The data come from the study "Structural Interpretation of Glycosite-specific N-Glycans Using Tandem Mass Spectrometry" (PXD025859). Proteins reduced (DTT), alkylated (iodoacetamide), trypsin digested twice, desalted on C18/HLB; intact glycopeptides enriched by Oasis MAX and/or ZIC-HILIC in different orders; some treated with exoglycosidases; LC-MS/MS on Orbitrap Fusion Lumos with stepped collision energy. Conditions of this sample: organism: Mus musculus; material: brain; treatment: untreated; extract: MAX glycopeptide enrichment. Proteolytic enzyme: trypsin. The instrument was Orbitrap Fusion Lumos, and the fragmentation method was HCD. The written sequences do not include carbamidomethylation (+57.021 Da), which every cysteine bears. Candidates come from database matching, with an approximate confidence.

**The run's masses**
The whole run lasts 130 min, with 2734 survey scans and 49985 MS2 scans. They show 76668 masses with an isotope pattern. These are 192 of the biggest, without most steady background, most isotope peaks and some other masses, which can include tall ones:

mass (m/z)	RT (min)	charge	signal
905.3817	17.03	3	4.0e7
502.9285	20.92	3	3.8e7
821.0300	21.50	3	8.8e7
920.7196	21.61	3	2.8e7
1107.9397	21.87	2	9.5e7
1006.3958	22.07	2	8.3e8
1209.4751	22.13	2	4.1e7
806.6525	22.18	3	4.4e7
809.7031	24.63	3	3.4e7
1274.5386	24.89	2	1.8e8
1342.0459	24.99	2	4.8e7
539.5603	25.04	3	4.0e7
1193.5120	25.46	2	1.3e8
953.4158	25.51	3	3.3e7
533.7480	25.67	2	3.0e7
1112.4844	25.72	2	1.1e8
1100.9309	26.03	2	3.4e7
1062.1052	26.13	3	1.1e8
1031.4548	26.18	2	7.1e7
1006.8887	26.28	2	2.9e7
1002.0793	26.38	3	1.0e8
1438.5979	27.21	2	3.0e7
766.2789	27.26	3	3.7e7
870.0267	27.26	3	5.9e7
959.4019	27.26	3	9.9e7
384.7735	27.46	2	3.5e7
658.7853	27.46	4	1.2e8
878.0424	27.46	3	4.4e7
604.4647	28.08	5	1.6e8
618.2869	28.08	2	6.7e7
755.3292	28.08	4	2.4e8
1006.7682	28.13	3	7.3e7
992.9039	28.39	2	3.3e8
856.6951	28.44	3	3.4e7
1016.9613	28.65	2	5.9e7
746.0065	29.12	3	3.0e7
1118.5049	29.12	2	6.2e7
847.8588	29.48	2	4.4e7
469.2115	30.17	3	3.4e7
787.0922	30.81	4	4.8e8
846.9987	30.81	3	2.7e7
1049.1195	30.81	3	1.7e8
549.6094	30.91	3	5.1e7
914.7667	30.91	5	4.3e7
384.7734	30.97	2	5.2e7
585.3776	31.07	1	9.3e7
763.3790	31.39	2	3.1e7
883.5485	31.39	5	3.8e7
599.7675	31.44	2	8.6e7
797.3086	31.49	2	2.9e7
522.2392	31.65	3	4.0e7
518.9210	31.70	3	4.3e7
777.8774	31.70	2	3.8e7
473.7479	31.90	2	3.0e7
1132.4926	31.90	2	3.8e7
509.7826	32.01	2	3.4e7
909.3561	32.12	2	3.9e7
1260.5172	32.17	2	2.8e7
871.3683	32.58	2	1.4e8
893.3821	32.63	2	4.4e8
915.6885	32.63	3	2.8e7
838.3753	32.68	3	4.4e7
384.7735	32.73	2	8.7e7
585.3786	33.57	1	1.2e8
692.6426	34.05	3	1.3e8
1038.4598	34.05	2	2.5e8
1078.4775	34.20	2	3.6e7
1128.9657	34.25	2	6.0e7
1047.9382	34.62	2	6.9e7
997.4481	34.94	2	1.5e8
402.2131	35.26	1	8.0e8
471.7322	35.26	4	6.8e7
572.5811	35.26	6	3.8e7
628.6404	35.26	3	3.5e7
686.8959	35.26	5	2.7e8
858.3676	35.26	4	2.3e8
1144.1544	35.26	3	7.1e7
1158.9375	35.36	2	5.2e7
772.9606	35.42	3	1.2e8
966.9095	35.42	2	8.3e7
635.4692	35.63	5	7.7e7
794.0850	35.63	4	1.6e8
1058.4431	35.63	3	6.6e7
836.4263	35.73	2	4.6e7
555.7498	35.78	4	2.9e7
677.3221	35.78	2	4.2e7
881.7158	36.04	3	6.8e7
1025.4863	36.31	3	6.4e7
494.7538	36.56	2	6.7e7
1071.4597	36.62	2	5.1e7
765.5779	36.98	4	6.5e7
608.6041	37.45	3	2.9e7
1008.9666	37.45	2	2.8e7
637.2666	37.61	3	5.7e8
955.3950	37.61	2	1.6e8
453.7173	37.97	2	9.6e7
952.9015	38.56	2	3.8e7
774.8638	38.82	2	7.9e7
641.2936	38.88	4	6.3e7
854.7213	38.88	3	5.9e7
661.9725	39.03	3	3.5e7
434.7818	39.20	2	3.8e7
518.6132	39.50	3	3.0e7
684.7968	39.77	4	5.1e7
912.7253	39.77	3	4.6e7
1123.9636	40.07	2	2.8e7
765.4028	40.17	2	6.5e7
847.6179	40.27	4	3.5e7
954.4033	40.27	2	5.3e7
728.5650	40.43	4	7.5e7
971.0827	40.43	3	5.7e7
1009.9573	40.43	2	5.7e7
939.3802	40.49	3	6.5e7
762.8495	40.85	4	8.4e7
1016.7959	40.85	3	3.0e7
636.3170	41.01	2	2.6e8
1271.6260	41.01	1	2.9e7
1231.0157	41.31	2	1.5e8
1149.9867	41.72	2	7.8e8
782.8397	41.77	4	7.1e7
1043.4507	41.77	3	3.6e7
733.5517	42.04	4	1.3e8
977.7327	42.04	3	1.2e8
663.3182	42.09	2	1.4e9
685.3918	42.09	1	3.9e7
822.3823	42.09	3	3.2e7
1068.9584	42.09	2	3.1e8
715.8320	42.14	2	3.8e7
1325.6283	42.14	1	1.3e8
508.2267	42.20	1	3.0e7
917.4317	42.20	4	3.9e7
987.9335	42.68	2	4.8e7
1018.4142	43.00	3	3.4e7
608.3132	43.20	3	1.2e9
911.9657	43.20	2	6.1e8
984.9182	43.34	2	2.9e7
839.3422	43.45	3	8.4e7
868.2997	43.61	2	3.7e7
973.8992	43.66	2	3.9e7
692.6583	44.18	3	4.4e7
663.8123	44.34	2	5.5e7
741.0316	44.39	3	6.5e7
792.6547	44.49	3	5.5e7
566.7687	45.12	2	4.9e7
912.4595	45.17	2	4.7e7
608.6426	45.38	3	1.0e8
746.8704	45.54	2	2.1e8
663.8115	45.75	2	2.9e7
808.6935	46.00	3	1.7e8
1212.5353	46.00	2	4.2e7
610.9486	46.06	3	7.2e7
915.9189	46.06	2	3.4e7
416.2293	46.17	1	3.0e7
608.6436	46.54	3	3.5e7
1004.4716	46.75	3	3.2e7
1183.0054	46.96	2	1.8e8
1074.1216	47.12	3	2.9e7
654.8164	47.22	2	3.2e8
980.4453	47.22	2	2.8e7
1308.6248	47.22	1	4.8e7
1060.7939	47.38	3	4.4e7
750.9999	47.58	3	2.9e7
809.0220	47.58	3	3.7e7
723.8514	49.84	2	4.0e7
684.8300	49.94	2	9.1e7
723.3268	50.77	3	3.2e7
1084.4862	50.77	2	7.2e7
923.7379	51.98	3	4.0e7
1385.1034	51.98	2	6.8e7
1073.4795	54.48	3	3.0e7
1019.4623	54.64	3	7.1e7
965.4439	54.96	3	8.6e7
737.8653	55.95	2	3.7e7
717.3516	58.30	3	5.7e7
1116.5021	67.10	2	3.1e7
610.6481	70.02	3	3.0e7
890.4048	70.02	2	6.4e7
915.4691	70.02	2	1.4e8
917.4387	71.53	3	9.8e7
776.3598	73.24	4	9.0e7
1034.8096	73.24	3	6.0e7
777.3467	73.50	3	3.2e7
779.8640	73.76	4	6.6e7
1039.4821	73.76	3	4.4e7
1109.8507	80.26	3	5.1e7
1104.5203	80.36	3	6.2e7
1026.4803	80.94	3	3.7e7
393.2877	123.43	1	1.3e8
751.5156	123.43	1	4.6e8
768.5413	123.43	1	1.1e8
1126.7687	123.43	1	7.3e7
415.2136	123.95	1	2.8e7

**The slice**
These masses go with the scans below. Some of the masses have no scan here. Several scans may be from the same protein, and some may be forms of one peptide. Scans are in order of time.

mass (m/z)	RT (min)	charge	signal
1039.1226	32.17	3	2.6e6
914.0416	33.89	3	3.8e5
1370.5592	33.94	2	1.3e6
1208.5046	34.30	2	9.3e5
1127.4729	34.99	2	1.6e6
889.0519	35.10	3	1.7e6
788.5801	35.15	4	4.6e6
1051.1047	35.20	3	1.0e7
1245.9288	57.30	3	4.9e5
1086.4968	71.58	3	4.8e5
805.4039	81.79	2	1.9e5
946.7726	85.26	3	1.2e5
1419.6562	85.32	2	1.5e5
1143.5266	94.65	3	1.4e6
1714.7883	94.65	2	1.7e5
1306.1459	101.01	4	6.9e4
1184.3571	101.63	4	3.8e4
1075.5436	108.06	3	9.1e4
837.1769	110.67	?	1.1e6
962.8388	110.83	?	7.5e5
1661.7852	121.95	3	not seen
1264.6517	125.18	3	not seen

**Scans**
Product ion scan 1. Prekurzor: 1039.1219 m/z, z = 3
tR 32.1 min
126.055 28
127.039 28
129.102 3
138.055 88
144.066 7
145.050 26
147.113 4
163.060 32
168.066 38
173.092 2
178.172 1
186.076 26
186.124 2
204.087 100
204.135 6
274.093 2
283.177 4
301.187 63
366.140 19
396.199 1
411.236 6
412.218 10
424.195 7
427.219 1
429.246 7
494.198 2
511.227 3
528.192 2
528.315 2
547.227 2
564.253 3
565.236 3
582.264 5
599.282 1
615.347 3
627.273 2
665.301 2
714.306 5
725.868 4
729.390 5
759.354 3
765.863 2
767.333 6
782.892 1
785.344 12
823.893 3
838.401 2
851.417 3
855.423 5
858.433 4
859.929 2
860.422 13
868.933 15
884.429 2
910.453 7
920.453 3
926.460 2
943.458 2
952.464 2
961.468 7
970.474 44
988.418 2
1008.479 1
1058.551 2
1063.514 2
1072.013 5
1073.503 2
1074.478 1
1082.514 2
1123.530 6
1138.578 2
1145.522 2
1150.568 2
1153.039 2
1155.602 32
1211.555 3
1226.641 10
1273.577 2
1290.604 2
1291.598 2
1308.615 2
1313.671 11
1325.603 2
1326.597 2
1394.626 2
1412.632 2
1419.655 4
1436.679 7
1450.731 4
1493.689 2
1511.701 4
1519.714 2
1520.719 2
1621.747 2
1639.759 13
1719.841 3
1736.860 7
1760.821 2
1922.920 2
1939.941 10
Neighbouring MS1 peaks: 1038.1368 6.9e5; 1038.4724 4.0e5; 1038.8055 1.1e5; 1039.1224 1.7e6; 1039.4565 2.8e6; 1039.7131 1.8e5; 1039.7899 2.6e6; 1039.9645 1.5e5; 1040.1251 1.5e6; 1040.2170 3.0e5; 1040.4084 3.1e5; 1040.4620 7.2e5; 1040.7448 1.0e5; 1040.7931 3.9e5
Marked peaks:
147.113	y1 +K
204.135	y2 +G
301.187	y3 +P
429.246	y4 +Q
528.315	y5 +V
615.347	y6 +S
729.390	y7 +N
858.433	y8 +E
1058.551	y10 +SL
1155.602	y11 +P
1226.641	y12 +A
1313.671	y13 +S
1450.731	y14 +H
725.868	y14++
782.892	y15++ +N
173.092	b2 +TA
424.195	b4 +NH
511.227	b5 +S
582.264	b6 +A
1008.479	b10
1308.615	b13 +NSV
1436.679	b14 +Q
129.102	y1-H2O
186.124	y2-H2O
283.177	y3-H2O
411.236	y4-H2O
412.218	y4-NH3
1138.578	y11-NH3
494.198	b5-NH3
564.253	b6-H2O
565.236	b6-NH3
1290.604	b13-H2O
1291.598	b13-NH3
1419.655	b14-NH3
396.199	a4
138.055	HexNAc fragment oxonium
144.066	HexNAc fragment oxonium
168.066	HexNAc-2H2O oxonium
186.076	HexNAc-H2O oxonium
204.087	HexNAc oxonium
366.140	HexHexNAc oxonium
528.192	Hex2HexNAc oxonium
868.933	Y0++
970.474	Y1++
1072.013	Y2++
1153.039	Y3++
1736.860	Y0
1939.941	Y1
427.219	internal PSLE
Proposed peptide: TAN(HexNAc2Hex6)HSAPSLENSVQPGK - 90%
Protein: Glutathione hydrolase 7 (Ggt7, Q99JP7)

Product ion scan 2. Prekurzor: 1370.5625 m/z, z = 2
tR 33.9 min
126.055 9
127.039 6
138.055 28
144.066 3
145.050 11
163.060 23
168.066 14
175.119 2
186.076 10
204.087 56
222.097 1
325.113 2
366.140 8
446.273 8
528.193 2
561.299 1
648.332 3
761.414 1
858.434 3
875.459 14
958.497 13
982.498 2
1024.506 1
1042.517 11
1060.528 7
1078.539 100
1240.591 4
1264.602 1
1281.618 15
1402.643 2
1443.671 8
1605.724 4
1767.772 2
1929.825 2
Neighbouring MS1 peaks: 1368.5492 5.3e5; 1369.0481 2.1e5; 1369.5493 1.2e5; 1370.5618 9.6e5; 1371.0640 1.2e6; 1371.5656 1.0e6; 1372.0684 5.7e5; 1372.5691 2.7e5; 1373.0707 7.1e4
Marked peaks:
175.119	y1 +R
446.273	y4 +SLA
561.299	y5 +D
648.332	y6 +S
761.414	y7 +L
138.055	HexNAc fragment oxonium
144.066	HexNAc fragment oxonium
168.066	HexNAc-2H2O oxonium
186.076	HexNAc-H2O oxonium
204.087	HexNAc oxonium
366.140	HexHexNAc oxonium
528.193	Hex2HexNAc oxonium
875.459	Y0
1078.539	Y1
1281.618	Y2
1443.671	Y3
1605.724	Y4
1767.772	Y5
Proposed peptide: NLSDSLAR carrying about 1865 Da of N-glycan of unsettled composition - 90%
Protein: Glutathione hydrolase 7 (Ggt7, Q99JP7)

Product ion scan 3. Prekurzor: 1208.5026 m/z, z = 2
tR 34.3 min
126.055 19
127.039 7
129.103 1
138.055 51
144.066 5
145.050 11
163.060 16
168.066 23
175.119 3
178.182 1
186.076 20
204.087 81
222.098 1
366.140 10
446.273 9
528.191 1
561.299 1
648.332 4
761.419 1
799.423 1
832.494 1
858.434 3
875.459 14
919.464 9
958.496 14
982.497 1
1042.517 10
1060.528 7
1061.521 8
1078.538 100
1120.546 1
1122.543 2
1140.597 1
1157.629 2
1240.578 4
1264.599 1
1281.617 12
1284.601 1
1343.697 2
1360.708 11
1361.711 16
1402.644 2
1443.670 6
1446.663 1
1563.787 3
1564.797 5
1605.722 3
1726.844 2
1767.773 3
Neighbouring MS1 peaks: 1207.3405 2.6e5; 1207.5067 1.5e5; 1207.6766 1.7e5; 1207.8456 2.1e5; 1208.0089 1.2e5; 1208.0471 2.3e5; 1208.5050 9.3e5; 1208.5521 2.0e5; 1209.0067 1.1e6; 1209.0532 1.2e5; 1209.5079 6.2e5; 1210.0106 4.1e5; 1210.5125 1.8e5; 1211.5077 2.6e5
Marked peaks:
175.119	y1 +R
446.273	y4 +SLA
561.299	y5 +D
648.332	y6 +S
761.419	y7 +L
138.055	HexNAc fragment oxonium
144.066	HexNAc fragment oxonium
168.066	HexNAc-2H2O oxonium
186.076	HexNAc-H2O oxonium
204.087	HexNAc oxonium
366.140	HexHexNAc oxonium
528.191	Hex2HexNAc oxonium
875.459	Y0
1078.538	Y1
1281.617	Y2
1443.670	Y3
1605.722	Y4
1767.773	Y5
Proposed peptide: N(HexNAc2Hex7)LSDSLAR - 90%
Protein: Glutathione hydrolase 7 (Ggt7, Q99JP7)

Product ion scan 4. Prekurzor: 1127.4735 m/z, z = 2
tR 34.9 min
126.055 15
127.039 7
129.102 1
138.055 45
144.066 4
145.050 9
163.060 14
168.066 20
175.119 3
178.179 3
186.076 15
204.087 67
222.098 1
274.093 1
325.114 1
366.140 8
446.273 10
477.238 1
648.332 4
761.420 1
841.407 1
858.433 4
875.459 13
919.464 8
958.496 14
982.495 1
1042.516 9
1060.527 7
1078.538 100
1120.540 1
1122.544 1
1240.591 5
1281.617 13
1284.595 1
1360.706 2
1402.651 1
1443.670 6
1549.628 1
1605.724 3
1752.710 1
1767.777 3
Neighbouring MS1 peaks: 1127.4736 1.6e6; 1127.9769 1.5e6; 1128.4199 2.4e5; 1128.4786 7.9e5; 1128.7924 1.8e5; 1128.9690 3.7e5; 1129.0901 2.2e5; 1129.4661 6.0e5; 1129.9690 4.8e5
Marked peaks:
175.119	y1 +R
446.273	y4 +SLA
648.332	y6 +SD
761.420	y7 +L
138.055	HexNAc fragment oxonium
144.066	HexNAc fragment oxonium
168.066	HexNAc-2H2O oxonium
186.076	HexNAc-H2O oxonium
204.087	HexNAc oxonium
366.140	HexHexNAc oxonium
875.459	Y0
1078.538	Y1
1281.617	Y2
1443.670	Y3
1605.724	Y4
1767.777	Y5
Proposed peptide: N(HexNAc2Hex6)LSDSLAR - 90%
Protein: Glutathione hydrolase 7 (Ggt7, Q99JP7)

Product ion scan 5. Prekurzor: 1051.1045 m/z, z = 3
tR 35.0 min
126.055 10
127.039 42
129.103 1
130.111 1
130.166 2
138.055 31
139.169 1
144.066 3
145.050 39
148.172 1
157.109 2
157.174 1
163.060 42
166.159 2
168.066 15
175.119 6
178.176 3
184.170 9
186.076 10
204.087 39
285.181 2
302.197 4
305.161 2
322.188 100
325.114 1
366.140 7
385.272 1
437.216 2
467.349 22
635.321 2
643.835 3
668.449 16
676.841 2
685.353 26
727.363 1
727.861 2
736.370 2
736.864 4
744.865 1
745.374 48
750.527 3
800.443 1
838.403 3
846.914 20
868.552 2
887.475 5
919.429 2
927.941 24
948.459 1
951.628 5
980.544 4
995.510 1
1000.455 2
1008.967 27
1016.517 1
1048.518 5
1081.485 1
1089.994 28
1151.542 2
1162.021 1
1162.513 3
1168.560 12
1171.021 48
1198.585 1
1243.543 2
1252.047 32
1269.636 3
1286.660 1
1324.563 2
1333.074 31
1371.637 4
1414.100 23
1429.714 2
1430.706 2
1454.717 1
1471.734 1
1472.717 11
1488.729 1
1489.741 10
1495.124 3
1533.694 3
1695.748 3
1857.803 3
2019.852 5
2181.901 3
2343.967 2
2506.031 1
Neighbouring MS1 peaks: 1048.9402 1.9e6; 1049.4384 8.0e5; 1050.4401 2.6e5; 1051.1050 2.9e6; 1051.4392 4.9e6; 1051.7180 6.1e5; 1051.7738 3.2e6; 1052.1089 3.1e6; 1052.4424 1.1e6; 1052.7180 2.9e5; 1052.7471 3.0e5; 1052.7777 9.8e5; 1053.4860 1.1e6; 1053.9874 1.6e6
Marked peaks:
175.119	y1 +R
322.188	y2 +F
437.216	y3 +D
800.443	y6 +HLI
887.475	y7 +S
1016.517	y8 +E
157.109	y1-H2O
305.161	y2-NH3
948.459	b8-NH3
138.055	HexNAc fragment oxonium
144.066	HexNAc fragment oxonium
168.066	HexNAc-2H2O oxonium
186.076	HexNAc-H2O oxonium
204.087	HexNAc oxonium
366.140	HexHexNAc oxonium
643.835	Y0++
745.374	Y1++
846.914	Y2++
927.941	Y3++
1008.967	Y4++
1089.994	Y5++
1286.660	Y0
1489.741	Y1
Proposed peptide: RN(HexNAc2Hex9)ESHLIDFR - 90%
Protein: Glutathione hydrolase 7 (Ggt7, Q99JP7)

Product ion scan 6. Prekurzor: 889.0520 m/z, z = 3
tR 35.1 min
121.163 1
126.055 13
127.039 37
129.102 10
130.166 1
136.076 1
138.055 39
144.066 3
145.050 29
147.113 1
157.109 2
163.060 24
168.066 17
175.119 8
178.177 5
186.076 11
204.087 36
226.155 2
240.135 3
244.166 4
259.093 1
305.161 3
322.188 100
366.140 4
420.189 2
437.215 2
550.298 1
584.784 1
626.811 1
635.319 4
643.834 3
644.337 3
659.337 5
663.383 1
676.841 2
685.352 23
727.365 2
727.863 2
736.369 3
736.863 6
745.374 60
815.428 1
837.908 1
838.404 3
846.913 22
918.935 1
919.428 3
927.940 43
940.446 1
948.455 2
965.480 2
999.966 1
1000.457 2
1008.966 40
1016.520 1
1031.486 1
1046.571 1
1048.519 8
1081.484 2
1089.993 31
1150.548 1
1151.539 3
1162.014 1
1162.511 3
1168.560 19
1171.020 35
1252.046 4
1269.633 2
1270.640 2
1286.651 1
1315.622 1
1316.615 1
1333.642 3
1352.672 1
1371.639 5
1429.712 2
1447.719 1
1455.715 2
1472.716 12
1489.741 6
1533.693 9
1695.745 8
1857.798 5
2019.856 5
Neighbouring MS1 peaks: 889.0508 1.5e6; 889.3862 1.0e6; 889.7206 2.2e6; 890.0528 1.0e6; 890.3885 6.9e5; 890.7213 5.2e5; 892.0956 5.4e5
Marked peaks:
175.119	y1 +R
322.188	y2 +F
437.215	y3 +D
550.298	y4 +I
663.383	y5 +L
1016.520	y8 +ESH
965.480	b8
157.109	y1-H2O
305.161	y2-NH3
420.189	y3-NH3
948.455	b8-NH3
138.055	HexNAc fragment oxonium
144.066	HexNAc fragment oxonium
168.066	HexNAc-2H2O oxonium
186.076	HexNAc-H2O oxonium
204.087	HexNAc oxonium
366.140	HexHexNAc oxonium
643.834	Y0++
745.374	Y1++
846.913	Y2++
927.940	Y3++
1008.966	Y4++
1089.993	Y5++
1286.651	Y0
1489.741	Y1
644.337	Y0++ isotope
Proposed peptide: RN(HexNAc2Hex6)ESHLIDFR - 90%
Protein: Glutathione hydrolase 7 (Ggt7, Q99JP7)

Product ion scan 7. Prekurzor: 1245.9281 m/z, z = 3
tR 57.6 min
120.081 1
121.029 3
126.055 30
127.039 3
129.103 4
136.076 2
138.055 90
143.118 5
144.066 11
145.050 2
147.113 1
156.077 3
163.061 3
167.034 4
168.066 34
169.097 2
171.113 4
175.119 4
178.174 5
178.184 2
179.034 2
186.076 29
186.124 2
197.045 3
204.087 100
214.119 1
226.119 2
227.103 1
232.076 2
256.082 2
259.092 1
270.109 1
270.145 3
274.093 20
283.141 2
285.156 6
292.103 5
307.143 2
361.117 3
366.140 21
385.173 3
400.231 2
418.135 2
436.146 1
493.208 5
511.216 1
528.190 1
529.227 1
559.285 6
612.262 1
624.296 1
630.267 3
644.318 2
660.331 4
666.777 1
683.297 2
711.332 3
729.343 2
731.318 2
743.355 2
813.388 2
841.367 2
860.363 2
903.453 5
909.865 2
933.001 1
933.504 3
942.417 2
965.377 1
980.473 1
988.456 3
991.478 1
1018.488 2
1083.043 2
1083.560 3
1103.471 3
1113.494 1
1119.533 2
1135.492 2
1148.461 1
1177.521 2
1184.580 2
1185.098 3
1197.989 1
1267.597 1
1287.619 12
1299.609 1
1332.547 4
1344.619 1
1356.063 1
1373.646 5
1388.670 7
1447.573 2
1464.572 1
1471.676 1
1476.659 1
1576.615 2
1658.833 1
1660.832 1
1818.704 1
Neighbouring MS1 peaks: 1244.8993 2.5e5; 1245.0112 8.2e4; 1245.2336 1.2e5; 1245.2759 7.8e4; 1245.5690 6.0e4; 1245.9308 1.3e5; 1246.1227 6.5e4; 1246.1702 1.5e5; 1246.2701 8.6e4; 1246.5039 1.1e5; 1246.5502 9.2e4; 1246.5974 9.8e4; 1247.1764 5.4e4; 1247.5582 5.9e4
Marked peaks: -
Proposed peptide: unidentified

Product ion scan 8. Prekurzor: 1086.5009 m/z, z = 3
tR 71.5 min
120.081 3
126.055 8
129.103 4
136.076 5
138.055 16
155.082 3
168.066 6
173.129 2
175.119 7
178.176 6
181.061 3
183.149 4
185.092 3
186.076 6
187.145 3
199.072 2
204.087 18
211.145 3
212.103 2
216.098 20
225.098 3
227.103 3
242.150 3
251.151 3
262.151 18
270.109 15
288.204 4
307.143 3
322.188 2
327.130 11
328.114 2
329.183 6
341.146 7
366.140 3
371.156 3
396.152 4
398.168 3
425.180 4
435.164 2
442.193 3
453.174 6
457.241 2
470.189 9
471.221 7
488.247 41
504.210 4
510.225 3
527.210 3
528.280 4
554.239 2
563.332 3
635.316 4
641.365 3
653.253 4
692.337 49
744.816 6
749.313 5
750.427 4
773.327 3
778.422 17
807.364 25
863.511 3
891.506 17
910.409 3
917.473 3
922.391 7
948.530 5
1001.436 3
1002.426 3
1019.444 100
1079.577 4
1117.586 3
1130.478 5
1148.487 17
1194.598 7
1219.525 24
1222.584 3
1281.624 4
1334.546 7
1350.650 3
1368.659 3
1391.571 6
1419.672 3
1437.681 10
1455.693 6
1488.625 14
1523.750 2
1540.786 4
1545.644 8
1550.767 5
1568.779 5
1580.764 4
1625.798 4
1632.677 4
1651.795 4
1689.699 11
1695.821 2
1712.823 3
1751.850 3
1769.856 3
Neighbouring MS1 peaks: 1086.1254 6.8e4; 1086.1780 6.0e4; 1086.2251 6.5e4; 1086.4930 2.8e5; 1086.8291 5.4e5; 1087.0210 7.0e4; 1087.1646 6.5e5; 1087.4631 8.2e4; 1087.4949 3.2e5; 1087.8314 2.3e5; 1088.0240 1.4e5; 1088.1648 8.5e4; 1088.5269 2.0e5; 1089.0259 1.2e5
Marked peaks:
175.119	y1 +R
262.151	y2 +S
488.247	y4 +PE
635.316	y5 +F
692.337	y6 +G
807.364	y7 +D
922.391	y8 +D
1019.444	y9 +P
510.225	y9++
1148.487	y10 +E
1219.525	y11 +A
1334.546	y12 +D
1391.571	y13 +G
1488.625	y14 +P
744.816	y14++
1545.644	y15 +G
773.327	y15++
1632.677	y16 +S
1689.699	y17 +G
216.098	b2 +SQ
329.183	b3 +L
457.241	b4 +Q
528.280	b5 +A
641.365	b6 +L
778.422	b7 +H
891.506	b8 +I
948.530	b9 +G
1079.577	b10 +M
1194.598	b11 +D
1281.624	b12 +S
1368.659	b13 +S
1455.693	b14 +S
1568.779	b15 +I
1625.798	b16 +G
1712.823	b17 +S
1769.856	b18 +G
471.221	y4-NH3
1001.436	y9-H2O
1002.426	y9-NH3
1130.478	y10-H2O
199.072	b2-NH3
1350.650	b13-H2O
1437.681	b14-H2O
1550.767	b15-H2O
1751.850	b18-H2O
750.427	a7
863.511	a8
1540.786	a15
155.082	internal GP
212.103	internal GPG
227.103	internal EP
242.150	internal QL
251.151	internal LH
270.109	internal PGD
322.188	internal ALH
327.130	internal GPGD
328.114	internal PDD
341.146	internal PGDA
470.189	internal PGDAE
120.081	immonium F
Proposed peptide: SQLQALHIGMDSSSIGSGPGDAEPDDGFPESR - 99%
Protein: Rho-associated protein kinase 2 (Rock2, P70336)

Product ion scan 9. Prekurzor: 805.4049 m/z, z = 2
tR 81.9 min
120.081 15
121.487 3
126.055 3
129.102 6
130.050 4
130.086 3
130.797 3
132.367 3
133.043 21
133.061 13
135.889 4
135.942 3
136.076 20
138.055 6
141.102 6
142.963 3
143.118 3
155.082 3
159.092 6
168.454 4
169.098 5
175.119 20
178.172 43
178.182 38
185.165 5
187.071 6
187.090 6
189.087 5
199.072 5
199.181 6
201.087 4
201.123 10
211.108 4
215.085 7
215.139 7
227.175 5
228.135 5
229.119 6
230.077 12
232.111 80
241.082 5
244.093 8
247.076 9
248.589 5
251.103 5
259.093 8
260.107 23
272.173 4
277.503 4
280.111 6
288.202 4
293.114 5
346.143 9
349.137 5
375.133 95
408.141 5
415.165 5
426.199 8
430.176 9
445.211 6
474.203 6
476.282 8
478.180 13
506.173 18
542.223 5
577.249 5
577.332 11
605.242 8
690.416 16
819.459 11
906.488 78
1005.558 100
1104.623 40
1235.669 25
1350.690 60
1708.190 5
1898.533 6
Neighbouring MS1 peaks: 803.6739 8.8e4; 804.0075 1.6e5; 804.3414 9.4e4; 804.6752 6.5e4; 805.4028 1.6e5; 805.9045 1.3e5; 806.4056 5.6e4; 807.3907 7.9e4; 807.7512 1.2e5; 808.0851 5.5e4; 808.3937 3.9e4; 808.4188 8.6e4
Marked peaks:
175.119	y1 +R
288.202	y2 +I
476.282	y4 +ST
577.332	y5 +T
690.416	y6 +L
819.459	y7 +E
906.488	y8 +S
1005.558	y9 +V
1104.623	y10 +V
1235.669	y11 +M
1350.690	y12 +D
260.107	b2 +CV
375.133	b3 +D
506.173	b4 +M
605.242	b5 +V
133.043	a1
232.111	a2
478.180	a4
577.249	a5
189.087	internal TS
215.139	internal LT
247.076	internal DM
346.143	internal VDM
445.211	internal VDMV
Proposed peptide: CVDMVVSELTSTIR - 99%
Protein: a variant or close relative of Dynamin-1 (Dnm1, P39053)

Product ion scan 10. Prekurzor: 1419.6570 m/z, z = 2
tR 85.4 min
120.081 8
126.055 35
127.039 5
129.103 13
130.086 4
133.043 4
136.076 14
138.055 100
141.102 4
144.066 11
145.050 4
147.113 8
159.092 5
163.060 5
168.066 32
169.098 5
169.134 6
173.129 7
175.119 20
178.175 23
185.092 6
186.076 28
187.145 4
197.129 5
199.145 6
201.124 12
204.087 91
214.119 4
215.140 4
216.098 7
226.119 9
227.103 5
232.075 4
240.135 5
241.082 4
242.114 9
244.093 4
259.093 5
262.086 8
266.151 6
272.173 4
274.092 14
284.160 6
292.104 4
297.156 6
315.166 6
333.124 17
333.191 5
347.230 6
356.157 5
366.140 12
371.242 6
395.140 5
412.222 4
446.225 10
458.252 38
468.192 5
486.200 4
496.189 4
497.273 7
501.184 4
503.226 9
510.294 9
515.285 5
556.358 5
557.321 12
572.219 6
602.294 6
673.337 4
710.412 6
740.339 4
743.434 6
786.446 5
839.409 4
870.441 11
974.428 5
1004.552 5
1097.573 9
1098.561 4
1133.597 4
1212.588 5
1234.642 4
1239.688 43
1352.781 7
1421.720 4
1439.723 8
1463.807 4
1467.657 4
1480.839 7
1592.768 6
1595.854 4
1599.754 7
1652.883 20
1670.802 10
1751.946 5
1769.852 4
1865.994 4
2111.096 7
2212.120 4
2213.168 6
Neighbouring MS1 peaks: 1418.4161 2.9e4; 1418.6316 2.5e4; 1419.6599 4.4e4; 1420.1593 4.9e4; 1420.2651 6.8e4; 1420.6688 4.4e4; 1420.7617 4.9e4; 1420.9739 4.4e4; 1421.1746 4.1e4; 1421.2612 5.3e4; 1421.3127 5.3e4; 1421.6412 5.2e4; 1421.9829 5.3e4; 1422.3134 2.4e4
Marked peaks:
147.113	y1 +K
347.230	y3 +SL
510.294	y4 +Y
710.412	y6 +SI
870.441	y7 +C
1097.573	y9 +NI
1212.588	y10 +D
1439.723	y13 +GGL
1599.754	y14 +C
1670.802	y15 +A
1769.852	y16 +V
262.086	b2 +TC
333.124	b3 +A
496.189	b4 +Y
129.103	y1-H2O
130.086	y1-NH3
1421.720	y13-H2O
468.192	a4
120.081	immonium F
133.043	immonium C(cam)
136.076	immonium Y
Proposed peptide: TCAYAPSGNFVACGGLDNICSIYSLK - 90%
Protein: Guanine nucleotide-binding protein G(I)/G(S)/G(T) subunit beta-2 (Gnb2, P62880)
Looks chimeric with: SCGSSCADSFVSSSSSQPVSIFSTSQGDWTEAFTEGKPVR (3+), giving y1 175.119, y3 371.242, y5 556.358, y7 786.446, y9 1004.552, y10 1133.597, y11 1234.642, y14 1592.768

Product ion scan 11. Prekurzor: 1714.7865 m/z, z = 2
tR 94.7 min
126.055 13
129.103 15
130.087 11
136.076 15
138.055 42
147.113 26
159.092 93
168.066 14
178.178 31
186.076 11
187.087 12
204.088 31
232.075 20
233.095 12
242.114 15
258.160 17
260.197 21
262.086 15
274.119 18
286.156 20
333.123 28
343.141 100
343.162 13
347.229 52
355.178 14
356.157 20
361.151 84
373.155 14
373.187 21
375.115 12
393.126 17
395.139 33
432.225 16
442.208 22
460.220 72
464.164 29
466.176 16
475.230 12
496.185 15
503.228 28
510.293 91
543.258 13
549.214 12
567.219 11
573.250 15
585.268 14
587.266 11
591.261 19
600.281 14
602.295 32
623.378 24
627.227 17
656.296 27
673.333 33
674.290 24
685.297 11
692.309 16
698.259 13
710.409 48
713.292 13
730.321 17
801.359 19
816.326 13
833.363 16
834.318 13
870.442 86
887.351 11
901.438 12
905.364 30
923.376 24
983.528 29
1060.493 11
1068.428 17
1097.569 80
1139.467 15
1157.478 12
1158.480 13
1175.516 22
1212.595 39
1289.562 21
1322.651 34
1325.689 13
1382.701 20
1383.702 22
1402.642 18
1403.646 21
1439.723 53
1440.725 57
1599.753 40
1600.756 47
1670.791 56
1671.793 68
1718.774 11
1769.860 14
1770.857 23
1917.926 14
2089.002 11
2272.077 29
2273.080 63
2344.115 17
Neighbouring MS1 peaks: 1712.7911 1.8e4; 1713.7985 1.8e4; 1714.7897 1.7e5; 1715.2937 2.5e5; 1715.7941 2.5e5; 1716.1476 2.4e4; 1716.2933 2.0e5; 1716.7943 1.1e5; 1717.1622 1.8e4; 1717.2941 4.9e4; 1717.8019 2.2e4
Against scan 10, the neutral mass is about 590.26 Da heavier. Recurring here: that scan's y6, y7, y9, y10, y13, y14, y15 and y16. Moved by the same mass: that scan's b3 to 923.376 (b8 here).
Marked peaks:
147.113	y1 +K
260.197	y2 +L
347.229	y3 +S
510.293	y4 +Y
623.378	y5 +I
710.409	y6 +S
870.442	y7 +C
983.528	y8 +I
1097.569	y9 +N
1212.595	y10 +D
1325.689	y11 +L
1382.701	y12 +G
1439.723	y13 +G
1599.753	y14 +C
1670.791	y15 +A
1769.860	y16 +V
2272.077	y21
361.151	b3 +SSW
460.220	b4 +V
591.261	b5 +M
692.309	b6 +T
923.376	b8 +CA
1157.478	b10 +YA
129.103	y1-H2O
130.087	y1-NH3
343.141	b3-H2O
442.208	b4-H2O
573.250	b5-H2O
905.364	b8-H2O
1068.428	b9-H2O
1139.467	b10-H2O
432.225	a4
232.075	internal CA
233.095	internal MT
242.114	internal PSG
258.160	internal WV-CO
262.086	internal TC
274.119	internal SW
286.156	internal WV
333.123	internal TCA
343.162	internal LDN
355.178	internal SWV-H2O
356.157	internal PSGN
373.187	internal SWV
375.115	internal MTC-H2O
393.126	internal MTC
395.139	internal CAY
464.164	internal MTCA
466.176	internal CAYA
496.185	internal TCAY
503.228	internal PSGNF
602.295	internal PSGNFV
136.076	immonium Y
159.092	immonium W
1158.480	b10 isotope
1383.702	y12 isotope
1440.725	y13 isotope
1600.756	y14 isotope
1671.793	y15 isotope
1770.857	y16 isotope
2273.080	y21 isotope
Proposed peptide: SSWVMTCAYAPSGNFVACGGLDNICSIYSLK - 99%
Protein: Guanine nucleotide-binding protein G(I)/G(S)/G(T) subunit beta-2 (Gnb2, P62880)

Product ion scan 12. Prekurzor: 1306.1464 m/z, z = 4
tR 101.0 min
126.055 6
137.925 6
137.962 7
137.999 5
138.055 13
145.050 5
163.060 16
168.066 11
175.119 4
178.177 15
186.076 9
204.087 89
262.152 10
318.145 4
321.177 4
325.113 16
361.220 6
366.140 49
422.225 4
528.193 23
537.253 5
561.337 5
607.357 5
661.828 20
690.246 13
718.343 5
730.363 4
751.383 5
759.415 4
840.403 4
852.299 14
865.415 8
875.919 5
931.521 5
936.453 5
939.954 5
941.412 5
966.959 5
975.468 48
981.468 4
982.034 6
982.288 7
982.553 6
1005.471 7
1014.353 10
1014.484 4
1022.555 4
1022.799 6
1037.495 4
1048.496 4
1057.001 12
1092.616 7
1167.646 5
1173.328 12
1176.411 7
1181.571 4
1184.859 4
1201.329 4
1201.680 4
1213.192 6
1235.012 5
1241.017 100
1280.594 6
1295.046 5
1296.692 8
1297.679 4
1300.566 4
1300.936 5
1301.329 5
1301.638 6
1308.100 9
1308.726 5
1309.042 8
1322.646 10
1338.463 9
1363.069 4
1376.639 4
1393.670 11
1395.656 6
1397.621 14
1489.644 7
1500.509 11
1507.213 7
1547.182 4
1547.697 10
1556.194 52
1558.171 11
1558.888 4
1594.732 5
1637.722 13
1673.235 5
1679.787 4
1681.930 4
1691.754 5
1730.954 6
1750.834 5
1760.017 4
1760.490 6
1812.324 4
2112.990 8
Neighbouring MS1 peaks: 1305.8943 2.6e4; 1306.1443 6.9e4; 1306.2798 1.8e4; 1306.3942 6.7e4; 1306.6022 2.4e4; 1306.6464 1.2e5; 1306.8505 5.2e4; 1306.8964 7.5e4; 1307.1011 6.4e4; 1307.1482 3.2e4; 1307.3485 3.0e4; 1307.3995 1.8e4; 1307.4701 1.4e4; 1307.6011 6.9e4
Marked peaks:
175.119	y1 +R
262.152	y2 +S
361.220	y3 +V
561.337	y5 +SL
607.357	b6
1213.192	b24++
138.055	HexNAc fragment oxonium
168.066	HexNAc-2H2O oxonium
186.076	HexNAc-H2O oxonium
204.087	HexNAc oxonium
366.140	HexHexNAc oxonium
528.193	Hex2HexNAc oxonium
1173.328	Y0+++
1241.017	Y1+++
Proposed peptide: GHLVLSPPPPHTGPALISALNILEGFN(HexNAc2Hex8)LTSLVSR with an M+1 precursor - 90%
Protein: Glutathione hydrolase 7 (Ggt7, Q99JP7)

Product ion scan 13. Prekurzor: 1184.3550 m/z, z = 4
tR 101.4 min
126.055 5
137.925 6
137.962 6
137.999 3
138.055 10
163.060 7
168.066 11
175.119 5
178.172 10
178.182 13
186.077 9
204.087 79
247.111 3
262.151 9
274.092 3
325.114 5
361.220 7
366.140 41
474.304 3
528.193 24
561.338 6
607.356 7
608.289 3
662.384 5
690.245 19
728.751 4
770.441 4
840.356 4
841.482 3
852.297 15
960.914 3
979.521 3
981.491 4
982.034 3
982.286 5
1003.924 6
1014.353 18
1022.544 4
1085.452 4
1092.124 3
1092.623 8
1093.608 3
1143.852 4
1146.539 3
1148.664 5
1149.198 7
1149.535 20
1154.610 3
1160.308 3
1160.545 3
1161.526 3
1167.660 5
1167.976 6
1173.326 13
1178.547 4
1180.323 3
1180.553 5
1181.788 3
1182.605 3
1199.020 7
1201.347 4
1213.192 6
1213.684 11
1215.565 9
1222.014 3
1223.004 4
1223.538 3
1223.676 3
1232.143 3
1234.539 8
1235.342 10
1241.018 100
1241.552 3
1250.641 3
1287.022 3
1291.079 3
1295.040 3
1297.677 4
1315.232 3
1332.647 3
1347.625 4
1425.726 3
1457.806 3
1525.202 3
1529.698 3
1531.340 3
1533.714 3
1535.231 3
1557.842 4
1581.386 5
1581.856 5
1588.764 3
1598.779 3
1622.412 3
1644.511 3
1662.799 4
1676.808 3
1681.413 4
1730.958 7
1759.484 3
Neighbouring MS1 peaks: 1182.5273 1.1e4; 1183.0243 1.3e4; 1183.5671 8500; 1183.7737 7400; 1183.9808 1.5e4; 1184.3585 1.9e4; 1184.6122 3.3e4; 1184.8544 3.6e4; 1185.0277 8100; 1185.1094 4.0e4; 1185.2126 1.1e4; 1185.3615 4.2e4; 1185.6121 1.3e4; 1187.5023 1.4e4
Marked peaks:
175.119	y1 +R
262.151	y2 +S
361.220	y3 +V
474.304	y4 +L
561.338	y5 +S
662.384	y6 +T
1093.608	y10
1730.958	y33++
607.356	b6
1092.124	b22++
1148.664	b23++ +L
1213.192	b24++ +E
1315.232	b26++ +GF
138.055	HexNAc fragment oxonium
168.066	HexNAc-2H2O oxonium
186.077	HexNAc-H2O oxonium
204.087	HexNAc oxonium
366.140	HexHexNAc oxonium
528.193	Hex2HexNAc oxonium
1173.326	Y0+++
1241.018	Y1+++
1759.484	Y0++
1213.684	b24++ isotope
Proposed peptide: GHLVLSPPPPHTGPALISALNILEGFN(HexNAc2Hex5)LTSLVSR - 90%
Protein: Glutathione hydrolase 7 (Ggt7, Q99JP7)

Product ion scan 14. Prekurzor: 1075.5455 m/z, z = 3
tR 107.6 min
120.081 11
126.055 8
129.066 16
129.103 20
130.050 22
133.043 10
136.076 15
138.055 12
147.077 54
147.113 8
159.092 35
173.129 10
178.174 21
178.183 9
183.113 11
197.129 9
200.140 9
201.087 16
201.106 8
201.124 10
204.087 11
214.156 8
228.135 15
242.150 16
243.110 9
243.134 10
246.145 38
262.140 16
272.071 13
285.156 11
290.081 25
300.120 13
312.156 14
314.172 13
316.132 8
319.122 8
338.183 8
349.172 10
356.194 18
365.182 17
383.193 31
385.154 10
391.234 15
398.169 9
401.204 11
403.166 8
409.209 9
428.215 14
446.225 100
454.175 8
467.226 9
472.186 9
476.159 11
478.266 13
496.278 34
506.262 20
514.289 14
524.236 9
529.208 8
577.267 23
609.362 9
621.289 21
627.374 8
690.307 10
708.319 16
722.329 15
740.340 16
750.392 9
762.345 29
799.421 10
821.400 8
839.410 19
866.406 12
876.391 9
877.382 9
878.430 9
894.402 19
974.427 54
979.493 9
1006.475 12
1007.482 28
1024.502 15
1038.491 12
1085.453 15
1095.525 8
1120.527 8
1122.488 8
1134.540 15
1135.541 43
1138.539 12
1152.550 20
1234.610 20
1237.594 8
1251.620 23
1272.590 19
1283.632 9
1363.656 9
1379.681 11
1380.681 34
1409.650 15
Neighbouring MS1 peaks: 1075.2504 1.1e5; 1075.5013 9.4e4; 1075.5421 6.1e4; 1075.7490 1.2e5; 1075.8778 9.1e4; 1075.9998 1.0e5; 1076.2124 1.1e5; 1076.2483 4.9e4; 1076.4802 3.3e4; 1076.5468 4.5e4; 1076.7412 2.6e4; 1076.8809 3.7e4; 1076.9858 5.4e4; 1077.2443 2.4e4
Marked peaks:
147.077	y1 +Q
246.145	y2 +V
1283.632	y11
1380.681	y12 +P
201.087	b2 +EA
314.172	b3 +L
401.204	b4 +S
514.289	b5 +I
627.374	b6 +I
799.421	b8 +GD
129.066	y1-H2O
130.050	y1-NH3
228.135	y2-H2O
356.194	y3-H2O
1363.656	y12-NH3
383.193	b4-H2O
496.278	b5-H2O
609.362	b6-H2O
312.156	internal PVD
391.234	internal PPPV
409.209	internal PPVD
506.262	internal PPPVD
524.236	internal PPVDD
621.289	internal PPPVDD
159.092	immonium W
Proposed peptide: EALSIIGDINTTTVSTPMPPPVDDSWLQVQ - 90%
Protein: Dynamin-1 (Dnm1, P39053)

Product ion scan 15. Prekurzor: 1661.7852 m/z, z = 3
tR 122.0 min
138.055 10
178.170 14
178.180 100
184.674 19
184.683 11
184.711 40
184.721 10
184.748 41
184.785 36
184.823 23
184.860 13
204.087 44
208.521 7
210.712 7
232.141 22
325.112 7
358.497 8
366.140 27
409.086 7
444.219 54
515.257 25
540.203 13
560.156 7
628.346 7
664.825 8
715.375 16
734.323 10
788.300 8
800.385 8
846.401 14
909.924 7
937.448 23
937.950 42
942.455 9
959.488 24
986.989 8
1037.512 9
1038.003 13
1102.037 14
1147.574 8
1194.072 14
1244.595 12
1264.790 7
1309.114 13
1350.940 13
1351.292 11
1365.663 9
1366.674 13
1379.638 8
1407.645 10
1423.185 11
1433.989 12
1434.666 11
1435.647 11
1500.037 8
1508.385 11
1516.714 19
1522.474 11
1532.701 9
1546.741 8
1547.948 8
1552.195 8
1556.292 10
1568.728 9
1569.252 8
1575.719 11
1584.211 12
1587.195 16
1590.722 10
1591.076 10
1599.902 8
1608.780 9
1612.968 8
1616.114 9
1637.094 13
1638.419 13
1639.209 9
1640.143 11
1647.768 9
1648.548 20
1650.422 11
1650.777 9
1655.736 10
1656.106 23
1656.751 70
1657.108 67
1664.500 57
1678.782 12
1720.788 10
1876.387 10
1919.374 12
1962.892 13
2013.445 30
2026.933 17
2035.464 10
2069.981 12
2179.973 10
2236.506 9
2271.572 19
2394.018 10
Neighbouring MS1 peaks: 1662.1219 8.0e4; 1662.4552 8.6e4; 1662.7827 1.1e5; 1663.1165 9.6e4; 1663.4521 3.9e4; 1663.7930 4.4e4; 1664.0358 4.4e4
Marked peaks: -
Proposed peptide: none found

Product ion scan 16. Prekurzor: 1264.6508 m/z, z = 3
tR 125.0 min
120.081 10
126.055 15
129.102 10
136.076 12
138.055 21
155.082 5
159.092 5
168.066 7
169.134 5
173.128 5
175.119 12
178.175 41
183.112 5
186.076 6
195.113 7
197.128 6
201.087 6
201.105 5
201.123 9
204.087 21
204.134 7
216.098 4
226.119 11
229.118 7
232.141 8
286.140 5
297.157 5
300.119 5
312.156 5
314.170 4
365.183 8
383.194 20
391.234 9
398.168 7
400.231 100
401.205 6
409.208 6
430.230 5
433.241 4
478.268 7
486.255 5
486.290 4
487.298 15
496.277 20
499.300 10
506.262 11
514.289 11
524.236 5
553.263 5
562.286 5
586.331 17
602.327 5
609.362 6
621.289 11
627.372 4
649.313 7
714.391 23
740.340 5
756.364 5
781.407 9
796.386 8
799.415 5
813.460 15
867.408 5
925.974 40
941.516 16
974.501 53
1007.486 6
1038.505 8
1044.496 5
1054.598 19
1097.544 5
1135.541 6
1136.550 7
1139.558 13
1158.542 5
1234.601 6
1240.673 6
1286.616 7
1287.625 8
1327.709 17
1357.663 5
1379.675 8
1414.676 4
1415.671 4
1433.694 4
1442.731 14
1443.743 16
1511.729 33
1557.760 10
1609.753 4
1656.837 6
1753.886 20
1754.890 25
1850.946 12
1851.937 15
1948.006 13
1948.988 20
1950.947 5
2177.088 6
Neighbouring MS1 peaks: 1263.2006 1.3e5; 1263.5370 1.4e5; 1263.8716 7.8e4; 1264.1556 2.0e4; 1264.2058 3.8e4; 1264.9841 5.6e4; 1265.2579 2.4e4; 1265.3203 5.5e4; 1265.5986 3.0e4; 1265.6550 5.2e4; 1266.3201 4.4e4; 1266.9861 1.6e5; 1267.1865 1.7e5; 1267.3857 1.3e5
Relative to scan 14, this peptide measures about 567.32 Da heavier. Shared peaks include scan 14's b2, b3, b4, b5, b6 and b8. Moved by the same mass: that scan's y1 to 714.391 (y7 here), y2 to 813.460 (y8 here), y11 to 1850.946 (y17 here), y12 to 1948.006 (y18 here).
Marked peaks:
175.119	y1 +R
232.141	y2 +G
400.231	y4 +PA
499.300	y5 +V
586.331	y6 +S
714.391	y7 +Q
813.460	y8 +V
941.516	y9 +Q
1054.598	y10 +L
1240.673	y11 +W
1327.709	y12 +S
1442.731	y13 +D
1557.760	y14 +D
1656.837	y15 +V
1753.886	y16 +P
1850.946	y17 +P
925.974	y17++
1948.006	y18 +P
974.501	y18++
201.087	b2 +EA
314.170	b3 +L
401.205	b4 +S
514.289	b5 +I
627.372	b6 +I
799.415	b8 +GD
383.194	b4-H2O
496.277	b5-H2O
609.362	b6-H2O
781.407	b8-H2O
486.290	a5
169.134	internal PV-CO
173.128	internal LS-CO
183.112	internal LS-H2O
195.113	internal PP
197.128	internal PV
201.123	internal LS
216.098	internal NT
226.119	internal PAG
229.118	internal DI
286.140	internal IGD
312.156	internal PVD
391.234	internal PPPV
409.208	internal PPVD
430.230	internal INTT
506.262	internal PPPVD
524.236	internal PPVDD
621.289	internal PPPVDD
159.092	immonium W
1443.743	y13 isotope
1754.890	y16 isotope
1851.937	y17 isotope
Proposed peptide: EALSIIGDINTTTVSTPMPPPVDDSWLQVQSVPAGR - 99%
Protein: Dynamin-1 (Dnm1, P39053)

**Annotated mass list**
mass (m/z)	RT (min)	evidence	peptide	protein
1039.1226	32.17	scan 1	TAN(HexNAc2Hex6)HSAPSLENSVQPGK	Ggt7
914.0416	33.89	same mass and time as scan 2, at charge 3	NLSDSLAR, glycosylated (about 1865 Da of glycan, composition uncertain)	Ggt7
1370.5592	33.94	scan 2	NLSDSLAR carrying about 1865 Da of N-glycan of unsettled composition	Ggt7
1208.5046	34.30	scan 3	N(HexNAc2Hex7)LSDSLAR	Ggt7
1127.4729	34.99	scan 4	N(HexNAc2Hex6)LSDSLAR	Ggt7
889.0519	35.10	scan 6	RN(HexNAc2Hex6)ESHLIDFR	Ggt7
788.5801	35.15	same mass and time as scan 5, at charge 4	RN(HexNAc2Hex9)ESHLIDFR	Ggt7
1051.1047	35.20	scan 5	RN(HexNAc2Hex9)ESHLIDFR	Ggt7
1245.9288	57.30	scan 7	not assigned	-
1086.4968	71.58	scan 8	SQLQALHIGMDSSSIGSGPGDAEPDDGFPESR	Rock2
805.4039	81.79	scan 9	CVDMVVSELTSTIR	a variant or close relative of Dnm1
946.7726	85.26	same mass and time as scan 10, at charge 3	TCAYAPSGNFVACGGLDNICSIYSLK	Gnb2
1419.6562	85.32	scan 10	TCAYAPSGNFVACGGLDNICSIYSLK	Gnb2
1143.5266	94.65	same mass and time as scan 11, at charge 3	SSWVMTCAYAPSGNFVACGGLDNICSIYSLK	Gnb2
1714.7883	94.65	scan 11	SSWVMTCAYAPSGNFVACGGLDNICSIYSLK	Gnb2
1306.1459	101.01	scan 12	GHLVLSPPPPHTGPALISALNILEGFN(HexNAc2Hex8)LTSLVSR with an M+1 precursor	Ggt7
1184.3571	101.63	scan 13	GHLVLSPPPPHTGPALISALNILEGFN(HexNAc2Hex5)LTSLVSR	Ggt7
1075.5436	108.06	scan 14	EALSIIGDINTTTVSTPMPPPVDDSWLQVQ	Dnm1
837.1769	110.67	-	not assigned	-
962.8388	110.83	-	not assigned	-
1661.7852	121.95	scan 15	not assigned	-
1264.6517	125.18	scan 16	EALSIIGDINTTTVSTPMPPPVDDSWLQVQSVPAGR	Dnm1

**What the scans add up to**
- Scans 1, 2, 3, 4, 5, 6, 12 and 13: 4 peptides of Glutathione hydrolase 7 (Ggt7, Q99JP7). These scans cover residues 197-206, 368-401, 521-537 and 586-593 of its 662 residues.
- Scans 9, 14 and 16: 3 peptides of Dynamin-1 (Dnm1, P39053) or of its close relatives.
- Scans 10 and 11: 2 peptides of Guanine nucleotide-binding protein G(I)/G(S)/G(T) subunit beta-2 (Gnb2, P62880). These scans cover residues 97-127 of its 340 residues.